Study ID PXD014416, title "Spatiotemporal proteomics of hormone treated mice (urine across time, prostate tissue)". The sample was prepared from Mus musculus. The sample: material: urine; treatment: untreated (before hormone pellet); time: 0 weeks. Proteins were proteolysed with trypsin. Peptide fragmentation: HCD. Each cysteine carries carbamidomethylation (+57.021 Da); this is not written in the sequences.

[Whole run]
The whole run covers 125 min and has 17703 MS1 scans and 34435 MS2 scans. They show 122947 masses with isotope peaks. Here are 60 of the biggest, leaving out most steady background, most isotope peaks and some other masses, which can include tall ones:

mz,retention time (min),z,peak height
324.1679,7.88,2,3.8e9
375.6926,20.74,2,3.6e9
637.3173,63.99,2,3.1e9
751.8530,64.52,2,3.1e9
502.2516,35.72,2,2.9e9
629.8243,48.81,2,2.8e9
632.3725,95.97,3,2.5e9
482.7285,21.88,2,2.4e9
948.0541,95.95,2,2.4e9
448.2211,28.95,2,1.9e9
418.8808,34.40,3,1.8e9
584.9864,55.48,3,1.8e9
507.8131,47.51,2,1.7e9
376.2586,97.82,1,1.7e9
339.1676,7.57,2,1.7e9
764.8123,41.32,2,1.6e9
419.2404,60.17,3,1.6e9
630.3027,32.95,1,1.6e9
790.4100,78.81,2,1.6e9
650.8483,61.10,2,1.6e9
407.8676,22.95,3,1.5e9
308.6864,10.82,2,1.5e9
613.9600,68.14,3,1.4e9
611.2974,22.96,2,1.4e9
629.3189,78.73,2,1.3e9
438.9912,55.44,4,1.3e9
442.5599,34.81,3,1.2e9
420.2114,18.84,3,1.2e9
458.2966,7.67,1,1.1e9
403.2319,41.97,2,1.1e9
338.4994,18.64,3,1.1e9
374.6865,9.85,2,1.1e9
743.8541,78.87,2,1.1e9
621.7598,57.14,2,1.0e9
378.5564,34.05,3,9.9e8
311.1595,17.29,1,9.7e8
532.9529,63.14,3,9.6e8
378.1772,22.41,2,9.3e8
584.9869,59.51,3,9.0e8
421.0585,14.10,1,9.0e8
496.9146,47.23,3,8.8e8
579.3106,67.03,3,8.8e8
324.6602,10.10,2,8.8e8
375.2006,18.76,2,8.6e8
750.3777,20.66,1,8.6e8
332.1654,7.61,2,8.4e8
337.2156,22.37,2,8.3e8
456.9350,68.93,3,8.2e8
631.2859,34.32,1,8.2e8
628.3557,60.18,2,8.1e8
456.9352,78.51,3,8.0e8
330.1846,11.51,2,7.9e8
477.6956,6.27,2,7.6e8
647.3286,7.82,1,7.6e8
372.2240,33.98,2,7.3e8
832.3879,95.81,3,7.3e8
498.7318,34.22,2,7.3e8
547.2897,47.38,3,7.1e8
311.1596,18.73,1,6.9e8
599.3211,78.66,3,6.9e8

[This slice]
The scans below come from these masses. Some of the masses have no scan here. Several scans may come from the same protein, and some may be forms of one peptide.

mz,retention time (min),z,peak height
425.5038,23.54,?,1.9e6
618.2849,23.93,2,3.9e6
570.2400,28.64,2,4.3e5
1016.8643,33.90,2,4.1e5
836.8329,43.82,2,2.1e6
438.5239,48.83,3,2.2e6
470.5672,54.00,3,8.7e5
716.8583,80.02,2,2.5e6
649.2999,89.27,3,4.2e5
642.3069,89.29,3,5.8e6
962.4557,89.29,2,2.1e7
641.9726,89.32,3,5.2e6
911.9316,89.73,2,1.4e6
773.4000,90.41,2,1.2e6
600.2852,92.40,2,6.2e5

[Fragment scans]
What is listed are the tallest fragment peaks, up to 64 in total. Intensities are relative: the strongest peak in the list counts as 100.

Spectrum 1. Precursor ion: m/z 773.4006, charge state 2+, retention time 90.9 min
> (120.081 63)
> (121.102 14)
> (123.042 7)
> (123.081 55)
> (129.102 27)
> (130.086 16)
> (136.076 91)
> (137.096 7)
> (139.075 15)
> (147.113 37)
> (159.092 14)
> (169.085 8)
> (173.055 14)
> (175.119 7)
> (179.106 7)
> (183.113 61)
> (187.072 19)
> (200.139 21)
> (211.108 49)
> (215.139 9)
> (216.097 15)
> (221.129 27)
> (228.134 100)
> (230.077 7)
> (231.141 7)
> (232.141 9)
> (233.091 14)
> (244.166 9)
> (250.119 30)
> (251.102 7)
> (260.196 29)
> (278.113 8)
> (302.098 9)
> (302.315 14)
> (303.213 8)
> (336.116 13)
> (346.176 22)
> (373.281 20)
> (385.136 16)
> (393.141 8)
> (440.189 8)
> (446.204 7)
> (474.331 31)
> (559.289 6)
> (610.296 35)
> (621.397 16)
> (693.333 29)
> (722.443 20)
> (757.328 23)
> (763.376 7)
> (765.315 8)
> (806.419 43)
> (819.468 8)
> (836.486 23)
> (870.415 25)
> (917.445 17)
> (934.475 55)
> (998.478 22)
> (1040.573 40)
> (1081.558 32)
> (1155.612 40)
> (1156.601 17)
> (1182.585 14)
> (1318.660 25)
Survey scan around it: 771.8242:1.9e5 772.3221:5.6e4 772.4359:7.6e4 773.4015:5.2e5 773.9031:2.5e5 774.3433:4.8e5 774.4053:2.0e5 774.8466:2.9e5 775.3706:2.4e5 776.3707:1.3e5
Match: LNYDGFNTFTILK, 99%
Source protein: Major urinary protein 21 (Mup21, Q80YX8)
Matched peaks:
* 120.081 = immonium F
* 129.102 = y1-H2O
* 130.086 = y1-NH3
* 136.076 = immonium Y
* 147.113 = y1
* 173.055 = int. DG
* 200.139 = a2
* 211.108 = b2-NH3
* 215.139 = int. TI
* 216.097 = int. NT
* 228.134 = b2
* 250.119 = int. NY-CO
* 260.196 = y2
* 278.113 = int. NY
* 336.116 = int. YDG
* 373.281 = y3
* 393.141 = int. NYD
* 474.331 = y4
* 621.397 = y5
* 722.443 = y6
* 819.468 = y7-NH3
* 836.486 = y7
* 1040.573 = y9
* 1155.612 = y10
* 1318.660 = y11

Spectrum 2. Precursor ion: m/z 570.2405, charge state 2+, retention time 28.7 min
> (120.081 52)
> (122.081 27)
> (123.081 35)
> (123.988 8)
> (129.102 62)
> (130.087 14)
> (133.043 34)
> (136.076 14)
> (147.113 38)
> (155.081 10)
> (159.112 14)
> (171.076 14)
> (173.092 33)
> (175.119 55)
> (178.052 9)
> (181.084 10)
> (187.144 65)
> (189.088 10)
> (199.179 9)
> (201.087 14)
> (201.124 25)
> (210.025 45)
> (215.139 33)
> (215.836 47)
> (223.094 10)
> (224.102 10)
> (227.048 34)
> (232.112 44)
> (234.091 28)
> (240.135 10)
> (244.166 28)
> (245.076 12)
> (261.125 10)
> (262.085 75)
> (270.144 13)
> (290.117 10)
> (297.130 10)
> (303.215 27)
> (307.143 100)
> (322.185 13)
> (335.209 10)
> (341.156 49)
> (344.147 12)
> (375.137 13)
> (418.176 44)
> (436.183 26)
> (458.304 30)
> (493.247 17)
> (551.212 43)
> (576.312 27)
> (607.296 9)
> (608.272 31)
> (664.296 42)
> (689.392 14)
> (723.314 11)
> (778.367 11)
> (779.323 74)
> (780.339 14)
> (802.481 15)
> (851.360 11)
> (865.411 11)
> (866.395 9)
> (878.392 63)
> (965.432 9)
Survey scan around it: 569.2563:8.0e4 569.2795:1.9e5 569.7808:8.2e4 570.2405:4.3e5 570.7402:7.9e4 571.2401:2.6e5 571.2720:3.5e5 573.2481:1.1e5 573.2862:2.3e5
Match: TCVDIDECK, 99%
Source protein: Low-density lipoprotein receptor-related protein 2 (Lrp2, A2ARV4)
Matched peaks:
* 129.102 = y1-H2O
* 130.087 = y1-NH3
* 133.043 = immonium C(cam)
* 147.113 = y1
* 234.091 = a2
* 262.085 = b2
* 290.117 = y2-NH3
* 307.143 = y2
* 344.147 = int. DID
* 418.176 = y3-H2O
* 436.183 = y3
* 551.212 = y4
* 664.296 = y5
* 779.323 = y6
* 878.392 = y7

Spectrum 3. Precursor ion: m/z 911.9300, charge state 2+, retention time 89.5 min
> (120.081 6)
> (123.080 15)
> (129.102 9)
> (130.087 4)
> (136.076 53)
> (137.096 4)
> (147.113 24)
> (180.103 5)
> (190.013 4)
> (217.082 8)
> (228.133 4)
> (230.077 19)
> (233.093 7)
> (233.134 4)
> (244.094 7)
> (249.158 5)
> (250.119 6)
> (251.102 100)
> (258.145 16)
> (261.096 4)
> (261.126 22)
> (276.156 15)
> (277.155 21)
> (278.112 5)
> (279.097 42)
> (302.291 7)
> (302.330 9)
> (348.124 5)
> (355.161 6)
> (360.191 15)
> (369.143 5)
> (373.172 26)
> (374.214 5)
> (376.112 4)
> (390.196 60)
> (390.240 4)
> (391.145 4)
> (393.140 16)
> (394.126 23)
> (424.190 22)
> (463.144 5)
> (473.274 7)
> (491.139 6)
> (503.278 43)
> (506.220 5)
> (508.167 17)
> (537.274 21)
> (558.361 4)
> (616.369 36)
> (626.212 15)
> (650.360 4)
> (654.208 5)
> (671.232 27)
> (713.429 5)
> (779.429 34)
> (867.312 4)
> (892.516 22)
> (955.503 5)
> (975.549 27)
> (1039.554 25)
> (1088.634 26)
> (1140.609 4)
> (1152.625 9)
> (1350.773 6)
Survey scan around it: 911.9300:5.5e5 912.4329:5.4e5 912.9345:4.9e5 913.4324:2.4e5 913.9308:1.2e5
Match: DYDNYIM(+15.99)IYLINEK, 99%
Source protein: Major urinary protein 21 (Mup21, Q80YX8)
Matched peaks:
* 129.102 = y1-H2O
* 130.087 = y1-NH3
* 136.076 = immonium Y
* 147.113 = y1
* 228.133 = int. IN
* 230.077 = int. DN
* 233.134 = int. IM(+15.99)-CO
* 244.094 = int. NE
* 249.158 = int. YI-CO
* 250.119 = int. NY-CO
* 251.102 = a2
* 258.145 = y2-H2O
* 261.126 = int. IM(+15.99)
* 276.156 = y2
* 277.155 = int. YI
* 278.112 = int. NY
* 279.097 = b2
* 373.172 = y3-NH3
* 376.112 = b3-H2O
* 390.196 = y3
* 390.240 = int. IYL
* 393.140 = int. YDN
* 394.126 = b3
* 424.190 = int. YIM(+15.99)
* 491.139 = b4-NH3
* 503.278 = y4
* 508.167 = b4
* 537.274 = int. YIM(+15.99)I
* 616.369 = y5
* 654.208 = b5-NH3
* 671.232 = b5
* 779.429 = y6
* 892.516 = y7
* 975.549 = y8-CH4SO
* 1039.554 = y8
* 1088.634 = y9-CH4SO
* 1152.625 = y9

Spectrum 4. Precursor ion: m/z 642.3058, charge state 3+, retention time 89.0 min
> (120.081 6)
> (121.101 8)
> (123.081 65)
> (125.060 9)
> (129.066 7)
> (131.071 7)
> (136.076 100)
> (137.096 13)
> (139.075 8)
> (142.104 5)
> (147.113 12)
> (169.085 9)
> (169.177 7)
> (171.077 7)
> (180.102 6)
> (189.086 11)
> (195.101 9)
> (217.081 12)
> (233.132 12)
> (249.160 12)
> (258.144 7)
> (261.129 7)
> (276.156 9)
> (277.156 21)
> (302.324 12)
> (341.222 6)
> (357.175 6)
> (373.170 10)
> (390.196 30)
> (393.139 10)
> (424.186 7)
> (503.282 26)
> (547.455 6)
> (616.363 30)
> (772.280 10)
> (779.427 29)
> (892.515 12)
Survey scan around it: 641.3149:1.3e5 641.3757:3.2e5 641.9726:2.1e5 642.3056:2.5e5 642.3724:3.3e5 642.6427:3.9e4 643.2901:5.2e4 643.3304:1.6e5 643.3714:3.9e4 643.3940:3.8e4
Match: TDYDNYIM(+15.99)IYLINEK via the M+1 peak, 99%
Source protein: Major urinary protein 21 (Mup21, Q80YX8)
Matched peaks:
* 136.076 = immonium Y
* 147.113 = y1
* 189.086 = a2
* 217.081 = b2
* 233.132 = int. IM(+15.99)-CO
* 249.160 = int. YI-CO
* 258.144 = y2-H2O
* 261.129 = int. IM(+15.99)
* 276.156 = y2
* 277.156 = int. YI
* 357.175 = int. INE
* 373.170 = y3-NH3
* 390.196 = y3
* 393.139 = int. YDN
* 424.186 = int. YIM(+15.99)
* 503.282 = y4
* 616.363 = y5
* 772.280 = b6
* 779.427 = y6
* 892.515 = y7

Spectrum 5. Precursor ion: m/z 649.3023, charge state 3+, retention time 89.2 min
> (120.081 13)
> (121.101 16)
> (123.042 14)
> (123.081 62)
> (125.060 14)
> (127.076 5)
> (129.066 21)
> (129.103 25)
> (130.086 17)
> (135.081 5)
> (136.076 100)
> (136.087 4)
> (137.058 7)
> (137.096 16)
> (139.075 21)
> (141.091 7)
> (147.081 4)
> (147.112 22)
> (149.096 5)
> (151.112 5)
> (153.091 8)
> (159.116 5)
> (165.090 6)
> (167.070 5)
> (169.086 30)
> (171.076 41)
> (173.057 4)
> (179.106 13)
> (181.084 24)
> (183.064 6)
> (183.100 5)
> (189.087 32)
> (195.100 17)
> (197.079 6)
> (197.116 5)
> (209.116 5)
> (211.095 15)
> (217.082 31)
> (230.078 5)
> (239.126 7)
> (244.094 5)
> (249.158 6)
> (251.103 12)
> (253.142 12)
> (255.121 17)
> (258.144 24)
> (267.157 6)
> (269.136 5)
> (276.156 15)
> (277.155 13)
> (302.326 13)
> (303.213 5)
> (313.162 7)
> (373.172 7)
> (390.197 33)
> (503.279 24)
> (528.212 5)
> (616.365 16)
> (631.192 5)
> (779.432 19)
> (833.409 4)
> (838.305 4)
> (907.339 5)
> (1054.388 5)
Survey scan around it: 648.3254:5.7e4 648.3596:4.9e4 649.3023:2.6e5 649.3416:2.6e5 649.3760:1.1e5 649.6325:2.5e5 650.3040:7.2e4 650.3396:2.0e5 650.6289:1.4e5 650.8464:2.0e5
Compared with scan 3, the neutral mass is about 123.04 Da heavier. Recurring here: that scan's y1, y2, y3, y4, y5 and y6. Shifted by that mass: scan 3's b4 to 631.192 (b5 here).
Match: TDYDNYIM(+15.99)IYLINEK with a sodium ion in place of a proton (+21.982 Da); the site is not settled, 90%
Source protein: Major urinary protein 21 (Mup21, Q80YX8)
Matched peaks:
* 129.103 = y1-H2O
* 130.086 = y1-NH3
* 136.076 = immonium Y
* 147.112 = y1
* 189.087 = a2
* 217.082 = b2
* 258.144 = y2-H2O
* 276.156 = y2
* 373.172 = y3-NH3
* 390.197 = y3
* 503.279 = y4
* 616.365 = y5
* 631.192 = b5
* 779.432 = y6
* 907.339 = b7
* 1054.388 = b8

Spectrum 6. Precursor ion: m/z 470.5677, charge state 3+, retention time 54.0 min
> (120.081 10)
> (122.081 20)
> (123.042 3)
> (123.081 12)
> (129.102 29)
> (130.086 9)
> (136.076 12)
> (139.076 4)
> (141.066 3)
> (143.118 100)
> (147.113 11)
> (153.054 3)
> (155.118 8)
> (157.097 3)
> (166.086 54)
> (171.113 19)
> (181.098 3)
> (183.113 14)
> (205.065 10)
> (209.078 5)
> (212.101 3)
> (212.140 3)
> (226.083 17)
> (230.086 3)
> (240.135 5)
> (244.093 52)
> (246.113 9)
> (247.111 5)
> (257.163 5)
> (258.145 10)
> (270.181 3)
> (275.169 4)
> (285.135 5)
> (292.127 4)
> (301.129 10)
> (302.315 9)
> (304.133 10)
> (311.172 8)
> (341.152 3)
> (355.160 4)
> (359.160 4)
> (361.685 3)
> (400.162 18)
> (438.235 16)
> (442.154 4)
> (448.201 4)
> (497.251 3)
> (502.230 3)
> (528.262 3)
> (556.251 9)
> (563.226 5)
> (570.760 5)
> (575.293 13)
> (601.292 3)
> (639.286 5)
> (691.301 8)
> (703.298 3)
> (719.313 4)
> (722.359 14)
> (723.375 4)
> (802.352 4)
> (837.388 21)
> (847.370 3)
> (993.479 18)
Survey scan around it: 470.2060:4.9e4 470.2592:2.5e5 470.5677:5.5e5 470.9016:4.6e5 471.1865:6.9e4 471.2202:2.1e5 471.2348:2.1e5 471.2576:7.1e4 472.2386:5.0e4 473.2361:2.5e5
Match: GIVM(+15.99)GVDFHYQK, 99%
Source protein: Low-density lipoprotein receptor-related protein 2 (Lrp2, A2ARV4)
Matched peaks:
* 120.081 = immonium F
* 129.102 = y1-H2O
* 130.086 = y1-NH3
* 136.076 = immonium Y
* 143.118 = a2
* 147.113 = y1
* 171.113 = b2
* 258.145 = y2-NH3
* 270.181 = b3
* 275.169 = y2
* 304.133 = int. VM(+15.99)G
* 361.685 = y5++
* 400.162 = int. DFH
* 438.235 = y3
* 448.201 = int. FHY
* 563.226 = int. DFHY
* 570.760 = y9++
* 575.293 = y4
* 722.359 = y5
* 837.388 = y6
* 993.479 = y8

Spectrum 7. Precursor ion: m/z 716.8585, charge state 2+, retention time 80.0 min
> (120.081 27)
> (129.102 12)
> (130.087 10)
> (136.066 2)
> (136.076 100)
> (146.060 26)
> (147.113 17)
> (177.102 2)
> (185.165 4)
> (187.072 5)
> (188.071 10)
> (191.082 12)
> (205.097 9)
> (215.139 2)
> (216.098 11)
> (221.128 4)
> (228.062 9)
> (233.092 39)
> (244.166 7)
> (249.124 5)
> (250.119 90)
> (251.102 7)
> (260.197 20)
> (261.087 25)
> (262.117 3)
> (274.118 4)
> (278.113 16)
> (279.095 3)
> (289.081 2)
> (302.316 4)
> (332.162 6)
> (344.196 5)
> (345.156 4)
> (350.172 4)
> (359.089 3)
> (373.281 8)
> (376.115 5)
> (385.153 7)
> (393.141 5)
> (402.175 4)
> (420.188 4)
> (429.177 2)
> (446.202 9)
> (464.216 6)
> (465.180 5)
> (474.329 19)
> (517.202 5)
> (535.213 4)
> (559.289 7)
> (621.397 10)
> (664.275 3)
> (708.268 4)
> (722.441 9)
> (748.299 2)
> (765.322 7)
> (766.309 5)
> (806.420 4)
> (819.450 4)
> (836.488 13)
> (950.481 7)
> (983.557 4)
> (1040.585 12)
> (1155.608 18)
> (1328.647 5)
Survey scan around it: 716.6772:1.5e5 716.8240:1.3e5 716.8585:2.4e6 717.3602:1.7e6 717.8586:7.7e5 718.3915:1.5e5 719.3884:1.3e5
Compared with scan 1, this peptide measures about 113.08 Da lighter. Recurring here: that scan's y2, y3, y4, y5, y6, y7, y9 and y10.
Match: NYDGFNTFTILK, 99%
Source protein: Major urinary protein 21 (Mup21, Q80YX8)
Matched peaks:
* 120.081 = immonium F
* 129.102 = y1-H2O
* 130.087 = y1-NH3
* 136.076 = immonium Y
* 147.113 = y1
* 177.102 = int. GF-CO
* 205.097 = int. GF
* 215.139 = int. TI
* 216.098 = int. NT
* 221.128 = int. TF-CO
* 249.124 = int. TF
* 250.119 = a2
* 260.197 = y2
* 261.087 = b2-NH3
* 262.117 = int. FN
* 278.113 = b2
* 332.162 = int. TFT-H2O
* 350.172 = int. TFT
* 373.281 = y3
* 376.115 = b3-NH3
* 393.141 = b3
* 420.188 = int. GFNT
* 464.216 = int. NTFT
* 474.329 = y4
* 621.397 = y5
* 722.441 = y6
* 836.488 = y7
* 983.557 = y8
* 1040.585 = y9
* 1155.608 = y10

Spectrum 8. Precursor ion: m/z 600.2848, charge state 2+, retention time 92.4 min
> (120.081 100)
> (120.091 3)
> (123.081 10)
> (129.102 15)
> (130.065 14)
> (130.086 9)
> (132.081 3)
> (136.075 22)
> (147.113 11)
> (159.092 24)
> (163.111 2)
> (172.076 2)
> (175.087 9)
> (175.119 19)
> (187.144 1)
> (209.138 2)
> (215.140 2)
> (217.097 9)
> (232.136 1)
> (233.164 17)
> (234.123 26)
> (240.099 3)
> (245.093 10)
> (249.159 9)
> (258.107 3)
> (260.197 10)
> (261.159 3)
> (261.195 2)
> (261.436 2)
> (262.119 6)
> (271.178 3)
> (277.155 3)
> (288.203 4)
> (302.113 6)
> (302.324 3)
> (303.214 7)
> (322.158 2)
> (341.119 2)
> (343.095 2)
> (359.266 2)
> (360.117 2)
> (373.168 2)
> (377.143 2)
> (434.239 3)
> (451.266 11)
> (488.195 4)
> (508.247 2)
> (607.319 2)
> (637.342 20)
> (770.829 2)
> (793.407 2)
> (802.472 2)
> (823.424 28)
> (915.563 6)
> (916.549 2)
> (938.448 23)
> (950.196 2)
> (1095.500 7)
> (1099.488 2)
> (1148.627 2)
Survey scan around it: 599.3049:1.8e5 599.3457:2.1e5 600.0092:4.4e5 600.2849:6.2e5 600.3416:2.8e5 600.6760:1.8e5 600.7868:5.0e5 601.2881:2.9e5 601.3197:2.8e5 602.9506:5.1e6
Match: NFDWWYLR, 99%
Source protein: Angiotensin-converting enzyme (Ace, P09470)
Matched peaks:
* 120.081 = immonium F
* 136.075 = immonium Y
* 159.092 = immonium W
* 175.119 = y1
* 234.123 = a2
* 245.093 = b2-NH3
* 249.159 = int. YL-CO
* 262.119 = b2
* 271.178 = y2-NH3
* 277.155 = int. YL
* 288.203 = y2
* 302.113 = int. DW
* 360.117 = b3-NH3
* 373.168 = int. WW
* 377.143 = b3
* 434.239 = y3-NH3
* 451.266 = y3
* 488.195 = int. DWW
* 637.342 = y4
* 823.424 = y5
* 938.448 = y6

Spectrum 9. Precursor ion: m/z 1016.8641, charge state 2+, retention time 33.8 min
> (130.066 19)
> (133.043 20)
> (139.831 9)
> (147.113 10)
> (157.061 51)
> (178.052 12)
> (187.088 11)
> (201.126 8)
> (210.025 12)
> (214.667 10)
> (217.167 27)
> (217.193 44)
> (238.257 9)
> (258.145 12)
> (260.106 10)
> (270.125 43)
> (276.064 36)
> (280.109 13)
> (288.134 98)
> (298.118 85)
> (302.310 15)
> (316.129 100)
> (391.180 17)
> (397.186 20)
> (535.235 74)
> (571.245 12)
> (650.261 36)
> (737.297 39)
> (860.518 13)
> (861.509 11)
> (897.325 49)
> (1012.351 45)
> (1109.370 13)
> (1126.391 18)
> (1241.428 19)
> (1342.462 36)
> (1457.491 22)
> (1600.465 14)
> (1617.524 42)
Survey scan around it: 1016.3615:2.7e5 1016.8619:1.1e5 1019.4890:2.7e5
Match: EWVCDTDNDCSDGSDEK via the M+1 peak, 99%
Source protein: Low-density lipoprotein receptor-related protein 2 (Lrp2, A2ARV4)
Matched peaks:
* 133.043 = immonium C(cam)
* 147.113 = y1
* 258.145 = y2-H2O
* 260.106 = int. VC
* 276.064 = int. CD
* 288.134 = a2
* 298.118 = b2-H2O
* 316.129 = b2
* 391.180 = y3
* 397.186 = b3-H2O
* 535.235 = y5
* 650.261 = y6
* 737.297 = y7
* 897.325 = y8
* 1012.351 = y9
* 1109.370 = y10-NH3
* 1126.391 = y10
* 1241.428 = y11
* 1342.462 = y12
* 1457.491 = y13
* 1617.524 = y14

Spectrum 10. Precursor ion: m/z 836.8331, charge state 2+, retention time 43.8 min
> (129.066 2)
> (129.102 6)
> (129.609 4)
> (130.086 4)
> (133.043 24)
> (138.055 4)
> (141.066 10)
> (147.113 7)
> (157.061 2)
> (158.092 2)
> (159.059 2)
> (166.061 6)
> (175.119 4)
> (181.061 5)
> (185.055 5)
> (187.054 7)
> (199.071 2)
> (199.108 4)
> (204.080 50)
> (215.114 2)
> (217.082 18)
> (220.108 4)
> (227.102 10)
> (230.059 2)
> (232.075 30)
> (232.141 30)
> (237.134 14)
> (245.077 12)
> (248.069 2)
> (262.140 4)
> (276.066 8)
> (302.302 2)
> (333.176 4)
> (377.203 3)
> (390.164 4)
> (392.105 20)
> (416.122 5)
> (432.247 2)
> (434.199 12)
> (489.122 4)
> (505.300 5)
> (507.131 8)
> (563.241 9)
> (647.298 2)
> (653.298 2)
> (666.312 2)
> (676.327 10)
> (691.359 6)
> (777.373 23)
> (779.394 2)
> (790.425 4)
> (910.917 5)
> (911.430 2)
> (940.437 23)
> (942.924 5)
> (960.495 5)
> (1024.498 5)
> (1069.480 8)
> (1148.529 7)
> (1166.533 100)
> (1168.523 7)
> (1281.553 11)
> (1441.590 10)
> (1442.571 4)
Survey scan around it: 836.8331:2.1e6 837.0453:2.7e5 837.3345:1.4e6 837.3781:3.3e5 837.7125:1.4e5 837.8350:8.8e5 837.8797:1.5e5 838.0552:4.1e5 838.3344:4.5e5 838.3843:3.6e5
Match: CACDPEYTLESDGR, 99%
Source protein: Low-density lipoprotein receptor-related protein 2 (Lrp2, A2ARV4)
Matched peaks:
* 133.043 = a1
* 158.092 = y1-NH3
* 175.119 = y1
* 199.071 = int. ES-H2O
* 199.108 = int. PE-CO
* 204.080 = a2
* 215.114 = y2-NH3
* 217.082 = int. ES
* 227.102 = int. PE
* 232.075 = b2
* 232.141 = y2
* 248.069 = int. CD-CO
* 276.066 = int. CD
* 390.164 = int. PEY
* 392.105 = b3
* 434.199 = y4
* 489.122 = b4-H2O
* 507.131 = b4
* 563.241 = y5
* 676.327 = y6
* 777.373 = y7
* 940.437 = y8
* 1069.480 = y9
* 1148.529 = y10-H2O
* 1166.533 = y10
* 1281.553 = y11
* 1441.590 = y12

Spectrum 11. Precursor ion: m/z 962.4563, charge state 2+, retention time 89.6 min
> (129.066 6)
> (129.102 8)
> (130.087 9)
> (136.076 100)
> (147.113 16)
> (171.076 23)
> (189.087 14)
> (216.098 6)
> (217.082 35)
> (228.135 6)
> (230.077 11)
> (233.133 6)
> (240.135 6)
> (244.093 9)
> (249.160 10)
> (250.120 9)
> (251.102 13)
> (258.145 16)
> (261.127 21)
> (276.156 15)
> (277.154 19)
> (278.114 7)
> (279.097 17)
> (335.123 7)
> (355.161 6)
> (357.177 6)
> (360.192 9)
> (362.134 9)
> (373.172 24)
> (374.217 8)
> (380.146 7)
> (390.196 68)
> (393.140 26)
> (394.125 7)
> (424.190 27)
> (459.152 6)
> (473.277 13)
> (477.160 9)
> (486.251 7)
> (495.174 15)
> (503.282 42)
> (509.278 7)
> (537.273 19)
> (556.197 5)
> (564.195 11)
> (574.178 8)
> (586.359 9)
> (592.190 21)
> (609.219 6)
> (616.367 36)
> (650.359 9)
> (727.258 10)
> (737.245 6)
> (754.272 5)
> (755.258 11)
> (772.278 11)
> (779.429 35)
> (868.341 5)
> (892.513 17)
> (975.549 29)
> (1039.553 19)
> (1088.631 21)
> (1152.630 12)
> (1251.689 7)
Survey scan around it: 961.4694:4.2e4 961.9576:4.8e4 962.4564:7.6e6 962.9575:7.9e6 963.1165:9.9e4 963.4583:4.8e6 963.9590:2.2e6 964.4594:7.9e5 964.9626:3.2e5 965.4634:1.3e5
Relative to scan 5, this peptide measures about 21.99 Da lighter. Shared peaks include scan 5's b2, y1, y2, y3, y4, y5 and y6. Moved by the same mass: scan 5's b5 to 609.219.
Match: TDYDNYIM(+15.99)IYLINEK, 99%
Source protein: Major urinary protein 21 (Mup21, Q80YX8)
Matched peaks:
* 129.102 = y1-H2O
* 130.087 = y1-NH3
* 136.076 = immonium Y
* 147.113 = y1
* 189.087 = a2
* 216.098 = int. NE-CO
* 217.082 = b2
* 228.135 = int. IN
* 230.077 = int. DN
* 233.133 = int. IM(+15.99)-CO
* 244.093 = int. NE
* 249.160 = int. YI-CO
* 250.120 = int. NY-CO
* 251.102 = int. DY-CO
* 258.145 = y2-H2O
* 261.127 = int. IM(+15.99)
* 276.156 = y2
* 277.154 = int. YI
* 278.114 = int. NY
* 279.097 = int. DY
* 357.177 = int. INE
* 362.134 = b3-H2O
* 373.172 = y3-NH3
* 380.146 = b3
* 390.196 = y3
* 393.140 = int. YDN
* 394.125 = int. DYD
* 424.190 = int. YIM(+15.99)
* 477.160 = b4-H2O
* 486.251 = y4-NH3
* 495.174 = b4
* 503.282 = y4
* 537.273 = int. YIM(+15.99)I
* 592.190 = b5-NH3
* 609.219 = b5
* 616.367 = y5
* 754.272 = b6-H2O
* 755.258 = b6-NH3
* 772.278 = b6
* 779.429 = y6
* 868.341 = b7-NH3
* 892.513 = y7
* 975.549 = y8-CH4SO
* 1039.553 = y8
* 1088.631 = y9-CH4SO
* 1152.630 = y9
* 1251.689 = y10-CH4SO

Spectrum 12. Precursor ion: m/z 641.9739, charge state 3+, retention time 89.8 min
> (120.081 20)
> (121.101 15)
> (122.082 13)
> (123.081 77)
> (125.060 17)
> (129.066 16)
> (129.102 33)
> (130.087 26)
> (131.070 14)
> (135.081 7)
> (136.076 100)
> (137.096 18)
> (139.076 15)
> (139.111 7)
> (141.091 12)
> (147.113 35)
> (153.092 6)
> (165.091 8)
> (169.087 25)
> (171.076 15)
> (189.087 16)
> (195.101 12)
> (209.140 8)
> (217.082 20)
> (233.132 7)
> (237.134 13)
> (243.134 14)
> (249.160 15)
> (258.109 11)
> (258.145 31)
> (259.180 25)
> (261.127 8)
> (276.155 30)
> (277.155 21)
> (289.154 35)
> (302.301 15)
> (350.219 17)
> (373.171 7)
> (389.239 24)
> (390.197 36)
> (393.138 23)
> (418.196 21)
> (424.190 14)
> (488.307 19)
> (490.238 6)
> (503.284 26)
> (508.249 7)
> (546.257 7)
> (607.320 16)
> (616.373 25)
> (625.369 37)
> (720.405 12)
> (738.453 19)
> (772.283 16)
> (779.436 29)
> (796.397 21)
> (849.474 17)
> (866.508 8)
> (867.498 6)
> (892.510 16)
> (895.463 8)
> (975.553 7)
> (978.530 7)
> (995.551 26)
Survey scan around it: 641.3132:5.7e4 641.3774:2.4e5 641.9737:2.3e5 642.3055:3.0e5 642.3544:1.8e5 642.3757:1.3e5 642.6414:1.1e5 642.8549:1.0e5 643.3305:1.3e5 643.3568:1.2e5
The same neutral mass as scan 11, in a different charge state and at about the same time. The peaks in common include that scan's b6, y1, y2, y3, y4, y5, y6 and y7.
Match: TDYDNYIM(+15.99)IYLINEK, 99%
Source protein: Major urinary protein 21 (Mup21, Q80YX8)
Matched peaks:
* 129.102 = y1-H2O
* 130.087 = y1-NH3
* 136.076 = immonium Y
* 147.113 = y1
* 189.087 = a2
* 217.082 = b2
* 258.145 = y2-H2O
* 276.155 = y2
* 373.171 = y3-NH3
* 390.197 = y3
* 393.138 = int. YDN
* 424.190 = int. YIM(+15.99)
* 503.284 = y4
* 616.373 = y5
* 772.283 = b6
* 779.436 = y6
* 892.510 = y7
* 975.553 = y8-CH4SO

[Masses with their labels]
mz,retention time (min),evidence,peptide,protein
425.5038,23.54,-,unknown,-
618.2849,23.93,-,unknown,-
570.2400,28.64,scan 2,TCVDIDECK,Lrp2
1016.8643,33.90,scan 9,EWVCDTDNDCSDGSDEK via the M+1 peak,Lrp2
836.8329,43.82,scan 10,CACDPEYTLESDGR,Lrp2
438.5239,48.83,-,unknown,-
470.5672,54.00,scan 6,GIVM(+15.99)GVDFHYQK,Lrp2
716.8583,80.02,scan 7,NYDGFNTFTILK,Mup21
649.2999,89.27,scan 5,TDYDNYIM(+15.99)IYLINEK + a sodium ion in place of a proton (+21.982 Da) (site open),Mup21
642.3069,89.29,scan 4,TDYDNYIM(+15.99)IYLINEK via the M+1 peak,Mup21
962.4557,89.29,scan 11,TDYDNYIM(+15.99)IYLINEK,Mup21
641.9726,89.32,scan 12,TDYDNYIM(+15.99)IYLINEK,Mup21
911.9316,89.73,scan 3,DYDNYIM(+15.99)IYLINEK,Mup21
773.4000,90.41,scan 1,LNYDGFNTFTILK,Mup21
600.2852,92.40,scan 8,NFDWWYLR,Ace

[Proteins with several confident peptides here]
- Scans 1, 3, 4, 5, 7, 11 and 12: 4 peptides of Major urinary protein 21 (Mup21, Q80YX8). These scans cover residues 101-128 of its 181 residues.
- Scans 2, 6, 9 and 10: 4 peptides of Low-density lipoprotein receptor-related protein 2 (Lrp2, A2ARV4). These scans cover residues 423-434, 1126-1142, 1414-1427 and 3151-3159 of its 4660 residues.